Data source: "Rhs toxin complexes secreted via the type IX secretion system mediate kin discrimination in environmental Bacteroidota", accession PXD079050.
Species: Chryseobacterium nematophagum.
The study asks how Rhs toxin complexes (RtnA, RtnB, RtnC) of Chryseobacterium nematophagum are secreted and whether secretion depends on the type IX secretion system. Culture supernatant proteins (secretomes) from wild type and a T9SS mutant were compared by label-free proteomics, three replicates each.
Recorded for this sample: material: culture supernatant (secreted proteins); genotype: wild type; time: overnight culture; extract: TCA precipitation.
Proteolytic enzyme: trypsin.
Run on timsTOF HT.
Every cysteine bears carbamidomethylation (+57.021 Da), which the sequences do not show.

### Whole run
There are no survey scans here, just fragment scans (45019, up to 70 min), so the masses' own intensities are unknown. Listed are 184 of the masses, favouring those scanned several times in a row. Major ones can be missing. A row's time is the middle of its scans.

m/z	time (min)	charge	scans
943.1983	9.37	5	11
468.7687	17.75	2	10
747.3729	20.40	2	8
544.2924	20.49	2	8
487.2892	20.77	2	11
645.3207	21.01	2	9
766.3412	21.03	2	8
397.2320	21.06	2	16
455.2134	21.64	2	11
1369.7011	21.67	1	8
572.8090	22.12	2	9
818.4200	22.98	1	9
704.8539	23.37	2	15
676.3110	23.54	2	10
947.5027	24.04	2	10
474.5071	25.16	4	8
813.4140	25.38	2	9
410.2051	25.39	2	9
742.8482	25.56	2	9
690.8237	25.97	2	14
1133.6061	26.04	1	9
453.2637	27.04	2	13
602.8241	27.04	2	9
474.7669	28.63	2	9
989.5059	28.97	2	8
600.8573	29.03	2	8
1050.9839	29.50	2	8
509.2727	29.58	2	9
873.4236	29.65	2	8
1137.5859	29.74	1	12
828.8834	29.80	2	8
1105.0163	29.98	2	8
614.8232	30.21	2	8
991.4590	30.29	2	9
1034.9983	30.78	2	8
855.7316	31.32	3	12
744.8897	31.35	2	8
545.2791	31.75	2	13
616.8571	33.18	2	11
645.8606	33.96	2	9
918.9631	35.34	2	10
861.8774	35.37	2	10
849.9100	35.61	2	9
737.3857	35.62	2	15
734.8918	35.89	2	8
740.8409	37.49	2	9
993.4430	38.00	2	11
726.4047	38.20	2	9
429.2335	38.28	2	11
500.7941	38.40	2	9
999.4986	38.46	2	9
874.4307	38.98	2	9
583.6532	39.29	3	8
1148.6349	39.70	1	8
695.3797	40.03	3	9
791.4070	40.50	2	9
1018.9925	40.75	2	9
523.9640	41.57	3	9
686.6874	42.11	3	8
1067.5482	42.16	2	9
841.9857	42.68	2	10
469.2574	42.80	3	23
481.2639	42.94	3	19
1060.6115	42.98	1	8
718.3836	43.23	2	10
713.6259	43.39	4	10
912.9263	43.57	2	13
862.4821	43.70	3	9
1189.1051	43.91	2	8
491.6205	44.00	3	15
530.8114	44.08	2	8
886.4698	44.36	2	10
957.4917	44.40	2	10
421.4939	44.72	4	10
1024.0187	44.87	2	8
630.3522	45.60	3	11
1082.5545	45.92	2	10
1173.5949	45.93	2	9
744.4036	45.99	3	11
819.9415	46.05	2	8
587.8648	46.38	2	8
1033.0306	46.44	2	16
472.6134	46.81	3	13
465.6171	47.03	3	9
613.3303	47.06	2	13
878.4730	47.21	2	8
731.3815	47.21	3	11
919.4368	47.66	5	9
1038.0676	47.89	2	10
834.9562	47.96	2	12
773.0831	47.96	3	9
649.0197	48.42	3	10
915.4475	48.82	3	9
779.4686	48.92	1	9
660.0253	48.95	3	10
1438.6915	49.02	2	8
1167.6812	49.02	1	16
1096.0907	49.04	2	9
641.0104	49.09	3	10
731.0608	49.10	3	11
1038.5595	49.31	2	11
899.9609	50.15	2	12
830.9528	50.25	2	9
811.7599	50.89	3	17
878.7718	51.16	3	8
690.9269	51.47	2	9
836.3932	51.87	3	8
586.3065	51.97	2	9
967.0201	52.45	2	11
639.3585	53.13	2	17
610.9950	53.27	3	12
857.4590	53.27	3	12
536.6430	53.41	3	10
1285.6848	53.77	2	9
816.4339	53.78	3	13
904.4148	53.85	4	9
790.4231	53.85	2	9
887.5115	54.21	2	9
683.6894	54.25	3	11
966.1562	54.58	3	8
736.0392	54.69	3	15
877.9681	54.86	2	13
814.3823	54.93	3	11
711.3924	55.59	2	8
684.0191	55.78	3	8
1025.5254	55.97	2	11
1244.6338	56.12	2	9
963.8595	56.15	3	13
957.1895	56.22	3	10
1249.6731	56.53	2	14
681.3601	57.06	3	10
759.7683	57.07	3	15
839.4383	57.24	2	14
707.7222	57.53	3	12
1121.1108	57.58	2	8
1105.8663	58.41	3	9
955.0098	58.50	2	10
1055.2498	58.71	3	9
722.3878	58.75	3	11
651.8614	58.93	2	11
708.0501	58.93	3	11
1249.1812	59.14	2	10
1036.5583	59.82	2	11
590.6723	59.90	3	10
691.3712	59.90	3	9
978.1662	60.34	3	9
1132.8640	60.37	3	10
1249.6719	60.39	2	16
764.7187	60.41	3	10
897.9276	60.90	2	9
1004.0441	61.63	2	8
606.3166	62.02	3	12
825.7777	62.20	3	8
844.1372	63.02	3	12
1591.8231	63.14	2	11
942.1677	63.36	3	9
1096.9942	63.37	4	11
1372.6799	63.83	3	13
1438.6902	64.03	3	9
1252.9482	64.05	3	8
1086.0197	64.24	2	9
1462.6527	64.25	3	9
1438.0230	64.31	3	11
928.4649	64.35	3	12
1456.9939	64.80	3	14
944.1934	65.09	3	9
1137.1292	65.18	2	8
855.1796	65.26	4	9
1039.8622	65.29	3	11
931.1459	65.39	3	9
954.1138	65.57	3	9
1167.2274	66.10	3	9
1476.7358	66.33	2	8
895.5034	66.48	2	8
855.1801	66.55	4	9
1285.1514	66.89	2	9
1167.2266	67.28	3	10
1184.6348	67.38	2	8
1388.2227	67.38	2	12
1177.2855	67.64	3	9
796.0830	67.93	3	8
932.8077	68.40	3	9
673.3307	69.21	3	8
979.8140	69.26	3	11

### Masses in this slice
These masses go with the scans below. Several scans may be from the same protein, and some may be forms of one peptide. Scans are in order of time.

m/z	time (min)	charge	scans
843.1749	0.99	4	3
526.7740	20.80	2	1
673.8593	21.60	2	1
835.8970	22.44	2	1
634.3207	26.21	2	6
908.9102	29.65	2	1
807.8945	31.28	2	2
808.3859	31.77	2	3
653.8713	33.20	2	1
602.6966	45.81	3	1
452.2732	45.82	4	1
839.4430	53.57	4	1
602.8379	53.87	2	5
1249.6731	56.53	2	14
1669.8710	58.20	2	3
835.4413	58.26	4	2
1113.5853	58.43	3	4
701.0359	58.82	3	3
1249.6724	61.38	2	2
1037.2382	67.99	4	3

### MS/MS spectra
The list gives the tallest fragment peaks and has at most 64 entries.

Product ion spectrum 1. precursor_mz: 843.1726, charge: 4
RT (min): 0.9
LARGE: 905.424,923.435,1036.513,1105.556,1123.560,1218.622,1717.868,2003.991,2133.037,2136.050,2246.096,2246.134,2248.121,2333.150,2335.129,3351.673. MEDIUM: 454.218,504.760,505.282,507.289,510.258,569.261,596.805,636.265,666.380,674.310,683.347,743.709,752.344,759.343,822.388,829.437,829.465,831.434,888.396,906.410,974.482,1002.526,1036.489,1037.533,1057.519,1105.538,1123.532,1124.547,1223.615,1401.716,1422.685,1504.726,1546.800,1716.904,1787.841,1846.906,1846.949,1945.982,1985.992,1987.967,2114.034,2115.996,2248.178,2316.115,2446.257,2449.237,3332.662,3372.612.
Leading candidate: not identified
A peptide near this m/z would explain some peaks: FREAGNFTISLEGTEGLFSNGQAIYLYDKK, 4+, precursor 842.92. Ions: 666.380 y5 | 822.388 b7 | 923.435 b8 | 1123.560 b10 | 1546.800 y13 | 1716.904 y15 | 2133.037 y19 | 2246.134 y20 | 2446.257 y22

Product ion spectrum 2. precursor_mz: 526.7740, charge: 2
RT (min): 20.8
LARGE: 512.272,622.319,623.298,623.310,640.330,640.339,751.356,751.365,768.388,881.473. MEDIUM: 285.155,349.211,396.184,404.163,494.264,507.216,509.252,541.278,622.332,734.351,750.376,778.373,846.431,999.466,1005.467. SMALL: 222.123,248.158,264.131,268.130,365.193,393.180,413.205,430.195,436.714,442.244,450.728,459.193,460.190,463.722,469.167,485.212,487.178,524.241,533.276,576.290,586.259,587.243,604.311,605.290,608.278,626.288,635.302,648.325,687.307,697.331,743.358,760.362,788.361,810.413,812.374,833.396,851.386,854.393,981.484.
Leading candidate: GNLQQYTTK (prob. 0.98)
Fragment ions: 248.158 y2 | 349.211 y3 | 512.272 y4 | 640.330 y5 | 768.388 y6 | 881.473 y7 | 285.155 b3 | 541.278 b5 | 494.264 y4-H2O | 622.319 y5-H2O | 623.298 y5-NH3 | 750.376 y6-H2O | 751.365 y6-NH3 | 268.130 b3-NH3 | 396.184 b4-NH3 | 524.241 b5-NH3 | 687.307 b6-NH3 | 788.361 b7-NH3 | 393.180 internal QYT

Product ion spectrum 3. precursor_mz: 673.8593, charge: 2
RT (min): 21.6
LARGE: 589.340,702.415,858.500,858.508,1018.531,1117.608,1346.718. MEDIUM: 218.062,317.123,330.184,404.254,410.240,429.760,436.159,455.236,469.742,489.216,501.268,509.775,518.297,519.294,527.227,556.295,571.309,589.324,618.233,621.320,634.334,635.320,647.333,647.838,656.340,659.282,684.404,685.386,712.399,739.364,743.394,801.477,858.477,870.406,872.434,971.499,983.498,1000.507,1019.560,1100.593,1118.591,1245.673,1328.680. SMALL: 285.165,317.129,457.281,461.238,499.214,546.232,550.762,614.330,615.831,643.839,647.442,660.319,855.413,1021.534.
Leading candidate: TQVCGVLANKEK (prob. 0.99)
Fragment ions: 404.254 y3 | 518.297 y4 | 589.324 y5 | 702.415 y6 | 801.477 y7 | 858.508 y8 | 429.760 y8(2+) | 1018.531 y9 | 509.775 y9(2+) | 1117.608 y10 | 1245.673 y11 | 489.216 b4 | 546.232 b5 | 501.268 y4-NH3 | 571.309 y5-H2O | 684.404 y6-H2O | 685.386 y6-NH3 | 1000.507 y9-H2O | 1100.593 y10-NH3 | 614.330 y11-H2O(2+) | 1346.718 prec | 218.062 internal CG | 317.129 internal VCG

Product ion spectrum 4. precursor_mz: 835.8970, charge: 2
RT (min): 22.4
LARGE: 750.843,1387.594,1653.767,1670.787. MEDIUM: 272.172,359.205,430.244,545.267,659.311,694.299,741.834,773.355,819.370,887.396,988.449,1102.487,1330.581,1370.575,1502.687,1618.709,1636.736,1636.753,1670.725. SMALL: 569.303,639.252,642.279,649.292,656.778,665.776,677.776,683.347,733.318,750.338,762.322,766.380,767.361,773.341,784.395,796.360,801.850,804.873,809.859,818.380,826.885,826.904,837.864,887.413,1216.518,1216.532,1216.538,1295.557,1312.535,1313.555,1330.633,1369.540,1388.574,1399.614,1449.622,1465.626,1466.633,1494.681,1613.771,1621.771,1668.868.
Leading candidate: GIIGNNNTNNNDASPR (prob. 0.99)
Fragment ions: 272.172 y2 | 359.205 y3 | 430.244 y4 | 545.267 y5 | 659.311 y6 | 773.355 y7 | 887.396 y8 | 988.449 y9 | 1102.487 y10 | 1216.532 y11 | 1330.581 y12 | 1387.594 y13 | 694.299 y13(2+) | 750.843 y14(2+) | 1613.771 y15 | 569.303 b6 | 683.347 b7 | 784.395 b8 | 1399.614 b14 | 642.279 y6-NH3 | 1313.555 y12-NH3 | 656.778 y12-H2O(2+) | 1370.575 y13-NH3 | 741.834 y14-H2O(2+) | 766.380 b8-H2O | 767.361 b8-NH3 | 1295.557 b13-NH3 | 826.885 prec-H2O(2+) | 1670.787 prec

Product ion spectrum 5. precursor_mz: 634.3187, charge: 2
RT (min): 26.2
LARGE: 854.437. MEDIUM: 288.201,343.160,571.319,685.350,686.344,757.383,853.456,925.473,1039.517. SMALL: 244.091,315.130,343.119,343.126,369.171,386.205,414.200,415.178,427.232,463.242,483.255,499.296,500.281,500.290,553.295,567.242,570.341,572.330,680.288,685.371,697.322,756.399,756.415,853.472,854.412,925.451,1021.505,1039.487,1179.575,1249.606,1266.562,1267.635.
Leading candidate: unknown
A peptide near this m/z would explain some peaks: VENAPADAPNIR, 2+, precursor 633.83. Ions: 288.201 y2 | 343.160 b3 | 414.200 b4 | 499.296 y4 | 756.399 y7 | 853.456 y8

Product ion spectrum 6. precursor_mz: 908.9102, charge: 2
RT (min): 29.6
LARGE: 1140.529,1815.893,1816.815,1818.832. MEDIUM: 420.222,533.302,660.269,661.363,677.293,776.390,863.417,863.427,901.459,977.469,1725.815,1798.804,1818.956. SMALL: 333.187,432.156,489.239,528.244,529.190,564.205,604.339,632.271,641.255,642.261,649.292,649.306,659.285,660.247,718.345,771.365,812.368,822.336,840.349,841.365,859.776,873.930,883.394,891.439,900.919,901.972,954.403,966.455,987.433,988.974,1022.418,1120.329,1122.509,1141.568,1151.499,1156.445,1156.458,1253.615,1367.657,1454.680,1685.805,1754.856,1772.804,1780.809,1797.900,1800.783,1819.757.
Leading candidate: MGSSSNIYNSDGALSGTR (prob. 0.99)
Fragment ions: 333.187 y3 | 420.222 y4 | 533.302 y5 | 604.339 y6 | 661.363 y7 | 776.390 y8 | 863.417 y9 | 977.469 y10 | 489.239 y10(2+) | 1140.529 y11 | 1253.615 y12 | 1367.657 y13 | 1454.680 y14 | 771.365 y15(2+) | 1685.805 y17 | 564.205 b6 | 677.293 b7 | 840.349 b8 | 954.403 b9 | 1156.458 b11 | 1122.509 y11-H2O | 432.156 b5-H2O | 659.285 b7-H2O | 660.269 b7-NH3 | 822.336 b8-H2O | 1816.815 prec

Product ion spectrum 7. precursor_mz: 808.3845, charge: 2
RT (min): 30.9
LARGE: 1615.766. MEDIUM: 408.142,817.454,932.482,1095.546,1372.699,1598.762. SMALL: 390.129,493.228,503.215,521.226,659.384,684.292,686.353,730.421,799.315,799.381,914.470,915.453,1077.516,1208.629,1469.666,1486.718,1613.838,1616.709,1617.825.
Leading candidate: EN[Deamidated]YIYDSANRLEK (prob. 0.98)
Fragment ions: 659.384 y5 | 730.421 y6 | 817.454 y7 | 932.482 y8 | 1095.546 y9 | 1208.629 y10 | 686.353 y11(2+) | 1486.718 y12 | 408.142 b3 | 521.226 b4 | 684.292 b5 | 799.315 b6 | 1469.666 b12 | 914.470 y8-H2O | 915.453 y8-NH3 | 390.129 b3-H2O | 503.215 b4-H2O | 493.228 a4 | 799.381 prec-H2O(2+) | 1615.766 prec

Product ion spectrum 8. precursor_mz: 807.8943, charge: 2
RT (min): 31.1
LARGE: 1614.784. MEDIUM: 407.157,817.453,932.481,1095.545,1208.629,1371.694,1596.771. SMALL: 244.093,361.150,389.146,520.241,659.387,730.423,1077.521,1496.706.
Relative to scan 7, this peptide measures about 0.98 Da lighter. The peaks in common include that scan's y5, y6, y7, y8, y9 and y10. Moved by the same mass: that scan's b3 to 407.157, b4 to 520.241.
Leading candidate: ENYIYDSANRLEK (prob. 0.99)
Fragment ions: 659.387 y5 | 730.423 y6 | 817.453 y7 | 932.481 y8 | 1095.545 y9 | 1208.629 y10 | 1371.694 y11 | 244.093 b2 | 407.157 b3 | 520.241 b4 | 389.146 b3-H2O | 1614.784 prec

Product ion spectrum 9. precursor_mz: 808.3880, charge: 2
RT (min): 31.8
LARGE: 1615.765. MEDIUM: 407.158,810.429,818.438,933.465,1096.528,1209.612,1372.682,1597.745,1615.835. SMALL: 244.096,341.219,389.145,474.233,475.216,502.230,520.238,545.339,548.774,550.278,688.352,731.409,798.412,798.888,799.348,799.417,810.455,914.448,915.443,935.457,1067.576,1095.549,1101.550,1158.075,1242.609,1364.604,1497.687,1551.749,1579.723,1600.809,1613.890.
Compared with scan 8, this peptide measures about 0.99 Da heavier. Recurring here: scan 8's b2, b3 and b4. Shifted by that mass: scan 8's y6 to 731.409, y7 to 818.438, y8 to 933.465, y9 to 1096.528, y10 to 1209.612.
Leading candidate: ENYIYDSAN[Deamidated]RLEK (prob. 0.90)
Fragment ions: 545.339 y4 | 731.409 y6 | 818.438 y7 | 933.465 y8 | 1096.528 y9 | 548.774 y9(2+) | 1209.612 y10 | 1372.682 y11 | 244.096 b2 | 407.158 b3 | 520.238 b4 | 915.443 y8-H2O | 389.145 b3-H2O | 502.230 b4-H2O | 1615.765 prec

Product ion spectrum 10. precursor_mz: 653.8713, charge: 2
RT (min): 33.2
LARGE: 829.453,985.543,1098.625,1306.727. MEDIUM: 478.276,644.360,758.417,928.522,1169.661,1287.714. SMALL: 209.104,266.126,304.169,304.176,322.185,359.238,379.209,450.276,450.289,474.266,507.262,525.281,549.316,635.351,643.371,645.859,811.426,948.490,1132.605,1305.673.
Leading candidate: HAIGVANGLDALR (prob. 0.99)
Fragment ions: 359.238 y3 | 474.266 y4 | 758.417 y7 | 829.453 y8 | 928.522 y9 | 985.543 y10 | 1098.625 y11 | 1169.661 y12 | 209.104 b2 | 322.185 b3 | 379.209 b4 | 478.276 b5 | 549.316 b6 | 948.490 b10 | 1132.605 b12 | 304.176 b3-H2O | 1306.727 prec

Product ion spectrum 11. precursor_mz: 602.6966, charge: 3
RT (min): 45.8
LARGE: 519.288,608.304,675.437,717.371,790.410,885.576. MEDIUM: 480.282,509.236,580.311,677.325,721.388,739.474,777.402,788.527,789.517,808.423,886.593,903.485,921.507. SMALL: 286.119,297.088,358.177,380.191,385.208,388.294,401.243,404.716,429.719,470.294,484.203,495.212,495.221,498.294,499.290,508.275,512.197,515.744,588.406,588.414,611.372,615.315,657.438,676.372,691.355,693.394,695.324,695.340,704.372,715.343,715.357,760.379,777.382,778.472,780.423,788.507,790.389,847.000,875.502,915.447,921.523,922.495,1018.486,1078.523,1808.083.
Leading candidate: IHEEVLSLPISSIIKK (prob. 0.99)
Fragment ions: 388.294 y3 | 588.406 y5 | 675.437 y6 | 788.527 y7 | 885.576 y8 | 778.472 y14(2+) | 847.000 y15(2+) | 380.191 b3 | 509.236 b4 | 608.304 b5 | 721.388 b6 | 808.423 b7 | 404.716 b7(2+) | 921.507 b8 | 657.438 y6-H2O | 790.410 b7-H2O | 903.485 b8-H2O | 580.311 a5 | 693.394 a6 | 780.423 a7 | 385.208 internal PISS | 401.243 internal ISSI | 495.221 internal HEEV | 498.294 internal PISSI

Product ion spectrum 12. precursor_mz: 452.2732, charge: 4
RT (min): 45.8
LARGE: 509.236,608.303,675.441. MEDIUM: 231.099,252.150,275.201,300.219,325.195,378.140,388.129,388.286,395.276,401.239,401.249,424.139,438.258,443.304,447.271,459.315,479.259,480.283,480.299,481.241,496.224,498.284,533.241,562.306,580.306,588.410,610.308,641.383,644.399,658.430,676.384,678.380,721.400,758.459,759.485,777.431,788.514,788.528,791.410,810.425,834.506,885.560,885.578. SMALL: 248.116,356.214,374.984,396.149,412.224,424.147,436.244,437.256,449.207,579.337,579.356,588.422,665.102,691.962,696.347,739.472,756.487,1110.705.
Same neutral mass as scan 11, at another charge and at about the same time. Recurring here: that scan's b4, b5, b6, y3, y5, y6, y7 and y8.
Leading candidate: IHEEVLSLPISSIIKK (prob. 0.99)
Fragment ions: 388.286 y3 | 588.410 y5 | 675.441 y6 | 788.528 y7 | 885.578 y8 | 509.236 b4 | 608.303 b5 | 721.400 b6 | 481.241 a4 | 580.306 a5 | 378.140 internal HEE-H2O | 396.149 internal HEE | 401.239 internal ISSI

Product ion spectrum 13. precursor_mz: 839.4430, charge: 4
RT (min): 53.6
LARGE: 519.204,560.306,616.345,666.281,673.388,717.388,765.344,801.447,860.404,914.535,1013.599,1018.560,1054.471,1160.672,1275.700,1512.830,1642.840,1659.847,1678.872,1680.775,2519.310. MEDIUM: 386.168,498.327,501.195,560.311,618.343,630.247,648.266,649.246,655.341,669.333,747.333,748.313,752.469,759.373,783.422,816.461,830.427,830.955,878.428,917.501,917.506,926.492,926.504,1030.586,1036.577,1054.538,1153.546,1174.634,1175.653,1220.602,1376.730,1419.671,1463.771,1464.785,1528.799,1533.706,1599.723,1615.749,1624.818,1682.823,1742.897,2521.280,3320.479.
Leading candidate: NLPALM[Oxidation]TTQITTYTYNPQIGVTSITPTSGVR (prob. 0.60)
Fragment ions: 616.345 y6 | 717.388 y7 | 917.506 y9 | 1018.560 y10 | 1174.634 y12 | 1512.830 y15

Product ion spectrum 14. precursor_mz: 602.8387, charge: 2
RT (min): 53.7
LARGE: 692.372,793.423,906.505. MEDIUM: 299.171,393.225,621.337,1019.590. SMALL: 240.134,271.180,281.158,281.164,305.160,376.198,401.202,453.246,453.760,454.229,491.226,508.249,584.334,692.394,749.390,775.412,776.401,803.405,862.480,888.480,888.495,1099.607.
Leading candidate: NALITALDAFR (prob. 0.99)
Fragment ions: 393.225 y3 | 508.249 y4 | 621.337 y5 | 692.372 y6 | 793.423 y7 | 906.505 y8 | 453.760 y8(2+) | 1019.590 y9 | 299.171 b3 | 305.160 y2-NH3 | 376.198 y3-NH3 | 491.226 y4-NH3 | 775.412 y7-H2O | 776.401 y7-NH3 | 888.495 y8-H2O | 281.164 b3-H2O | 271.180 a3 | 401.202 internal TALD

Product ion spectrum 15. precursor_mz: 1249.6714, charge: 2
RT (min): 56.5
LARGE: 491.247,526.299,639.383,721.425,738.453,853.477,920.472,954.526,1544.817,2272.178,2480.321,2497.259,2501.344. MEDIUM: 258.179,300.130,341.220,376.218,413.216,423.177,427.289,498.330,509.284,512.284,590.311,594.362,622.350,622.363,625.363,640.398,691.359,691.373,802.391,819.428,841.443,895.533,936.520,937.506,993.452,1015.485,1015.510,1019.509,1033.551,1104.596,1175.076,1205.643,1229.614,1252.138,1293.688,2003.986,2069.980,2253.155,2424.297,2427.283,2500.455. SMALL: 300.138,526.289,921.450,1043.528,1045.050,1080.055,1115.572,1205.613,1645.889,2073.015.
Leading candidate: LINANIVDTPLETAITQTVN[Deamidated]GTAK (prob. 0.98)
Fragment ions: 376.218 y4 | 491.247 y5 | 590.311 y6 | 691.359 y7 | 819.428 y8 | 920.472 y9 | 1033.551 y10 | 1104.596 y11 | 1205.643 y12 | 1544.817 y15 | 1645.889 y16 | 2272.178 y22 | 341.220 b3 | 526.299 b5 | 639.383 b6 | 738.453 b7 | 853.477 b8 | 954.526 b9 | 1293.688 b12 | 802.391 y8-NH3 | 622.350 b6-NH3 | 721.425 b7-NH3 | 936.520 b9-H2O | 937.506 b9-NH3 | 300.130 internal NAN | 413.216 internal INAN

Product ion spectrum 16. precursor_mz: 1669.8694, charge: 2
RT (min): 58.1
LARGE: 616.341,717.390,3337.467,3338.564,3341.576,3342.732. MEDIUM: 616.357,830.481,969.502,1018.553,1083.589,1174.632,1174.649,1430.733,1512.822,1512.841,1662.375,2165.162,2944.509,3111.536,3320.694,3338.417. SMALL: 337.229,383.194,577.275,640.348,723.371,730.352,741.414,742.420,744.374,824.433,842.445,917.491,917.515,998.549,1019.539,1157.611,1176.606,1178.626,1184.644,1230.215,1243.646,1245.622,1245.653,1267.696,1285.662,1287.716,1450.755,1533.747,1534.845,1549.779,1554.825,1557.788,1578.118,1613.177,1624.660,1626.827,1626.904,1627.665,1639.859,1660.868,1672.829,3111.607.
Leading candidate: NLPALMTTQITTYTYNPQIGVTSITPTSGVR (prob. 0.99)
Fragment ions: 616.341 y6 | 717.390 y7 | 830.481 y8 | 917.515 y9 | 1018.553 y10 | 1174.649 y12 | 1287.716 y13 | 1512.841 y15 | 1626.904 y16 | 3111.607 y29 | 640.348 b6 | 842.445 b8 | 1083.589 b10 | 1184.644 b11 | 1285.662 b12 | 1549.779 b14 | 1157.611 y12-NH3 | 1176.606 y22-NH3(2+) | 824.433 b8-H2O | 1267.696 b12-H2O | 1430.733 b13-H2O | 1660.868 prec-H2O(2+)

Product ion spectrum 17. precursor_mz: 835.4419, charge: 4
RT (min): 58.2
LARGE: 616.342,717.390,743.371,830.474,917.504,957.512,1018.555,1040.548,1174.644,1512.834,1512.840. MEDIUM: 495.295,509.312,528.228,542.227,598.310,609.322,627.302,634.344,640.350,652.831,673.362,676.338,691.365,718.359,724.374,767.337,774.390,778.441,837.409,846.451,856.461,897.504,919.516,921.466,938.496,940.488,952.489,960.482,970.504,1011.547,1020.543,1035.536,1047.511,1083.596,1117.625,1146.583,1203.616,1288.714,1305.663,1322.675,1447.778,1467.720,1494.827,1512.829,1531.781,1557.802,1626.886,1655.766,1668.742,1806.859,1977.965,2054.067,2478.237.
The same neutral mass as scan 16, at another charge and at about the same time. The peaks in common include scan 16's y6, y7, y8, y9, y10, y12, y15 and y16.
Leading candidate: NLPALMTTQITTYTYNPQIGVTSITPTSGVR (prob. 0.90)
Fragment ions: 616.342 y6 | 717.390 y7 | 830.474 y8 | 917.504 y9 | 1018.555 y10 | 1117.625 y11 | 1174.644 y12 | 1512.840 y15 | 1626.886 y16 | 2054.067 y19 | 509.312 b5 | 640.350 b6 | 970.504 b9 | 1083.596 b10 | 1494.827 y15-H2O | 724.374 b7-NH3 | 952.489 b9-H2O | 1531.781 b14-H2O | 495.295 internal PQIGV | 542.227 internal YTYN

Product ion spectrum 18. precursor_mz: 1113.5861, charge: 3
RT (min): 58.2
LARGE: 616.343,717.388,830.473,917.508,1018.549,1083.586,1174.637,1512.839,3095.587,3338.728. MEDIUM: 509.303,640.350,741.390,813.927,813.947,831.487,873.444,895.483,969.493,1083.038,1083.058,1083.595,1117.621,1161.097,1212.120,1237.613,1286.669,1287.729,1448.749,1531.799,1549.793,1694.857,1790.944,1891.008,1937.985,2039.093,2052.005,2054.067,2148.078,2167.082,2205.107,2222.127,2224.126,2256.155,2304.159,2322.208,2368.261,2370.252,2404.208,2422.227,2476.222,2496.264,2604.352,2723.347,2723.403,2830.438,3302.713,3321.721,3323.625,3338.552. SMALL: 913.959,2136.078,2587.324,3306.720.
Same neutral mass as scan 17, at another charge and at about the same time. Recurring here: scan 17's y7, y8, y9, y10, y11, y12, y15 and y19.
Leading candidate: NLPALMTTQITTYTYNPQIGVTSITPTSGVR (prob. 0.99)
Fragment ions: 616.343 y6 | 717.388 y7 | 830.473 y8 | 917.508 y9 | 1018.549 y10 | 1117.621 y11 | 1174.637 y12 | 1287.729 y13 | 1512.839 y15 | 813.947 y16(2+) | 895.483 y17(2+) | 1891.008 y18 | 2054.067 y19 | 2256.155 y21 | 2830.438 y26 | 509.303 b5 | 640.350 b6 | 741.390 b7 | 1083.586 b10 | 1448.749 b13 | 1549.793 b14 | 2052.005 b18 | 2222.127 b20 | 2422.227 b22 | 2723.403 b25 | 1531.799 b14-H2O | 1694.857 b15-H2O | 2148.078 b19-NH3 | 2205.107 b20-NH3 | 2304.159 b21-NH3 | 2404.208 b22-H2O | 2604.352 b24-H2O | 3338.728 prec

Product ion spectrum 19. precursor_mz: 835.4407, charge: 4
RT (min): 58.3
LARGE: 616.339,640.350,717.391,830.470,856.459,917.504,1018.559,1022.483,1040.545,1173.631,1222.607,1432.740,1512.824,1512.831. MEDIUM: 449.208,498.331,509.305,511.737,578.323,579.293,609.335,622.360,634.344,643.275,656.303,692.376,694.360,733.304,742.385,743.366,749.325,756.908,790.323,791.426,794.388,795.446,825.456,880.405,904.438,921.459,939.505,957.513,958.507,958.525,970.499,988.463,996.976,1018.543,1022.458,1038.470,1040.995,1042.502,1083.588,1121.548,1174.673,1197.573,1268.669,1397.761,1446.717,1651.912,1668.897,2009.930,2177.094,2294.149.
Same neutral mass as scan 18, at another charge and at about the same time. Shared peaks include that scan's b6, b10, y6, y7, y8, y9, y10 and y15.
Leading candidate: NLPALMTTQITTYTYNPQIGVTSITPTSGVR (prob. 0.90)
Fragment ions: 616.339 y6 | 717.391 y7 | 830.470 y8 | 917.504 y9 | 1018.559 y10 | 1512.831 y15 | 756.908 y15(2+) | 509.305 b5 | 640.350 b6 | 970.499 b9 | 1083.588 b10 | 1397.761 y14-H2O | 1268.669 b12-NH3

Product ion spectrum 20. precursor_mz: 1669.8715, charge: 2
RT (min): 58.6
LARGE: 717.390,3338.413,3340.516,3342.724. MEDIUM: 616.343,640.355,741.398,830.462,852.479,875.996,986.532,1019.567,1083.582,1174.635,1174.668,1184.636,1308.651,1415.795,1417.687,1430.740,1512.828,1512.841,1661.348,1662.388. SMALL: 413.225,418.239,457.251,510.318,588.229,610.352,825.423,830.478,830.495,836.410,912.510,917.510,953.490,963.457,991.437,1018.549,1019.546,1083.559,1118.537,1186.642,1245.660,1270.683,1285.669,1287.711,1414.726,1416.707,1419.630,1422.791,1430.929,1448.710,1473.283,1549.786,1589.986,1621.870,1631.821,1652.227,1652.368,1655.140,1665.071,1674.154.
The same precursor as scan 16 and at about the same time. The peaks in common include that scan's y6, y7, y8, y9, y10, y12, y13 and y15.
Leading candidate: NLPALMTTQITTYTYNPQIGVTSITPTSGVR (prob. 0.99)
Fragment ions: 418.239 y4 | 616.343 y6 | 717.390 y7 | 830.478 y8 | 917.510 y9 | 1018.549 y10 | 1174.635 y12 | 1287.711 y13 | 1415.795 y14 | 1512.841 y15 | 640.355 b6 | 741.398 b7 | 1083.582 b10 | 1184.636 b11 | 1285.669 b12 | 1549.786 b14 | 1270.683 y13-NH3 | 825.423 b8-NH3 | 953.490 b9-NH3 | 1430.740 b13-H2O | 1661.348 prec-NH3(2+) | 413.225 internal PALM | 1019.546 y10 iso1

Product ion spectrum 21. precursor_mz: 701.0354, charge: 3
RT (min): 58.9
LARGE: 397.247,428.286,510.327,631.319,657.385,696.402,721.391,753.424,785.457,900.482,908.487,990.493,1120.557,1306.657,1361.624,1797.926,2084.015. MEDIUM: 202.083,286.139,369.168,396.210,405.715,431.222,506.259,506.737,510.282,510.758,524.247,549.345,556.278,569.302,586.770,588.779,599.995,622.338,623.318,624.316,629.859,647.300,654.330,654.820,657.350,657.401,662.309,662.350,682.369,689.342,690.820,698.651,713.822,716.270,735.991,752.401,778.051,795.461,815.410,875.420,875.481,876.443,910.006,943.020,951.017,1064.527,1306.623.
Leading candidate: DGIPVSLIWGYDQTQPIAK (prob. 0.99)
Fragment ions: 428.286 y4 | 657.385 y6 | 785.457 y7 | 900.482 y8 | 1120.557 y10 | 1306.657 y11 | 908.487 y16(2+) | 286.139 b3 | 569.302 b6 | 682.369 b7 | 795.461 b8 | 1797.926 y16-H2O | 397.247 internal IPVS | 510.327 internal PVSLI

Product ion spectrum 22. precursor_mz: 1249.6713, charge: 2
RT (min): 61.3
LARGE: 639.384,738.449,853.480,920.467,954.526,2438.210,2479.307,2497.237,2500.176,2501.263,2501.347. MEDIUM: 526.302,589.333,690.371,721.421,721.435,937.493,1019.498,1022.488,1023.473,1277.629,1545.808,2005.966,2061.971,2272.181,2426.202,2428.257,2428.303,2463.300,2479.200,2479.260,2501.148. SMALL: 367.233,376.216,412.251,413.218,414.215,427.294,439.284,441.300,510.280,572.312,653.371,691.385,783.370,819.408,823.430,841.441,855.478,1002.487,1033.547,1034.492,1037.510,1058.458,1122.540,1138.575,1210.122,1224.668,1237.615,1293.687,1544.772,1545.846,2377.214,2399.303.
The same precursor as scan 15, but 5 min later. A modification may sit on another residue here, which would move the fragments between the two sites. Shared peaks include that scan's b7, b8, b9, b12, y4, y9, y10 and y22.
Leading candidate: LINANIVDTPLETAITQ[Deamidated]TVNGTAK (prob. 0.95)
Fragment ions: 376.216 y4 | 589.333 y6 | 690.371 y7 | 819.408 y8 | 920.467 y9 | 1033.547 y10 | 823.430 y16(2+) | 2272.181 y22 | 412.251 b4 | 526.302 b5 | 639.384 b6 | 738.449 b7 | 853.480 b8 | 954.526 b9 | 1293.687 b12 | 572.312 y6-NH3 | 721.421 b7-NH3 | 937.493 b9-NH3

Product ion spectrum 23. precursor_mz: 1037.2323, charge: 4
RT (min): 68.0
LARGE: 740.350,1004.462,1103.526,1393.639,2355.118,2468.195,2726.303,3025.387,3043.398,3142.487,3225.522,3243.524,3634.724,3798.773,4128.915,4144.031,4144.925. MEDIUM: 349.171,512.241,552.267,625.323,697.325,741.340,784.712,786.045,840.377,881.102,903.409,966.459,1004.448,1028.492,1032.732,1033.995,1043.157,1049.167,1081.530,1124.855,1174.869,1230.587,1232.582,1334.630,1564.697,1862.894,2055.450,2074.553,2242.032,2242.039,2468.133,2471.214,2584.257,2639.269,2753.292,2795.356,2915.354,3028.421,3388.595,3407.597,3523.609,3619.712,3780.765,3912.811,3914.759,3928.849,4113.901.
Leading candidate: SETKYDHAANIYPSATLTYDLLNGSSTEVTYDLYDSK (prob. 0.99)
Fragment ions: 349.171 y3 | 512.241 y4 | 625.323 y5 | 740.350 y6 | 903.409 y7 | 1004.462 y8 | 1103.526 y9 | 552.267 y9(2+) | 1232.582 y10 | 1564.697 y14 | 2753.292 y25 | 1230.587 b11 | 1393.639 b12 | 697.325 b12(2+) | 1862.894 b17 | 2242.032 b20 | 2355.118 b21 | 2468.195 b22 | 2639.269 b24 | 2726.303 b25 | 3043.398 b28 | 3142.487 b29 | 3243.524 b30 | 3634.724 b33 | 3912.811 b35 | 2795.356 b26-H2O | 3025.387 b28-H2O | 3225.522 b30-H2O | 3388.595 b31-H2O | 3780.765 b34-NH3 | 1032.732 prec-H2O(4+)

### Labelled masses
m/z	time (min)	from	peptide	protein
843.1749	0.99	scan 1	not assigned	-
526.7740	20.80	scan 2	GNLQQYTTK	RHS repeat protein (A0A3M7L862)
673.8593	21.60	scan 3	TQVCGVLANKEK	L-lysine-epsilon aminotransferase (A0A3M7LD68)
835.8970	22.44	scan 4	GIIGNNNTNNNDASPR	Multidrug transporter (A0A3M7LD96)
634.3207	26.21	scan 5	not assigned	-
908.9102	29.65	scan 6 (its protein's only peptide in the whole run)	MGSSSNIYNSDGALSGTR	Uncharacterized protein (A0A3M7LCP1) (rests on one peptide)
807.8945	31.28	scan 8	ENYIYDSANRLEK	RHS repeat protein (A0A3M7L862)
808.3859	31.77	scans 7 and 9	EN[Deamidated]YIYDSANRLEK	RHS repeat protein (A0A3M7L862)
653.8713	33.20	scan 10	HAIGVANGLDALR	DegT/DnrJ/EryC1/StrS family aminotransferase (A0A3M7LEC1)
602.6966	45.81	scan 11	IHEEVLSLPISSIIKK	DegT/DnrJ/EryC1/StrS family aminotransferase (A0A3M7LEC1)
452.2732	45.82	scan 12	IHEEVLSLPISSIIKK	DegT/DnrJ/EryC1/StrS family aminotransferase (A0A3M7LEC1)
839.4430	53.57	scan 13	NLPALM[Oxidation]TTQITTYTYNPQIGVTSITPTSGVR (uncertain)	RHS repeat protein (A0A3M7L862), if the peptide is right
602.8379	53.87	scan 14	NALITALDAFR	RHS repeat protein (A0A3M7L862)
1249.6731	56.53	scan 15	LINANIVDTPLETAITQTVN[Deamidated]GTAK	RHS repeat protein (A0A3M7L862)
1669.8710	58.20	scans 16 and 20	NLPALMTTQITTYTYNPQIGVTSITPTSGVR	RHS repeat protein (A0A3M7L862)
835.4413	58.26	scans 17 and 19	NLPALMTTQITTYTYNPQIGVTSITPTSGVR	RHS repeat protein (A0A3M7L862)
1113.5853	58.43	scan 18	NLPALMTTQITTYTYNPQIGVTSITPTSGVR	RHS repeat protein (A0A3M7L862)
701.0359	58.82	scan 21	DGIPVSLIWGYDQTQPIAK	RHS repeat protein (A0A3M7L862)
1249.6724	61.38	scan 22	LINANIVDTPLETAITQ[Deamidated]TVNGTAK	RHS repeat protein (A0A3M7L862)
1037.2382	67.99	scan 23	SETKYDHAANIYPSATLTYDLLNGSSTEVTYDLYDSK	RHS repeat protein (A0A3M7L862)

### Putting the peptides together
- Scans 2, 7, 8, 9, 14, 15, 16, 17, 18, 19, 20, 21, 22 and 23: 7 peptides of RHS repeat protein (D1632_15390, A0A3M7L862). These scans cover residues 817-840, 845-909 and 942-996 of its 1014 residues. Scan 13 may belong here too.
- Scans 10, 11 and 12: 2 peptides of DegT/DnrJ/EryC1/StrS family aminotransferase (D1632_03530, A0A3M7LEC1). These scans cover residues 52-64 and 338-353 of its 367 residues.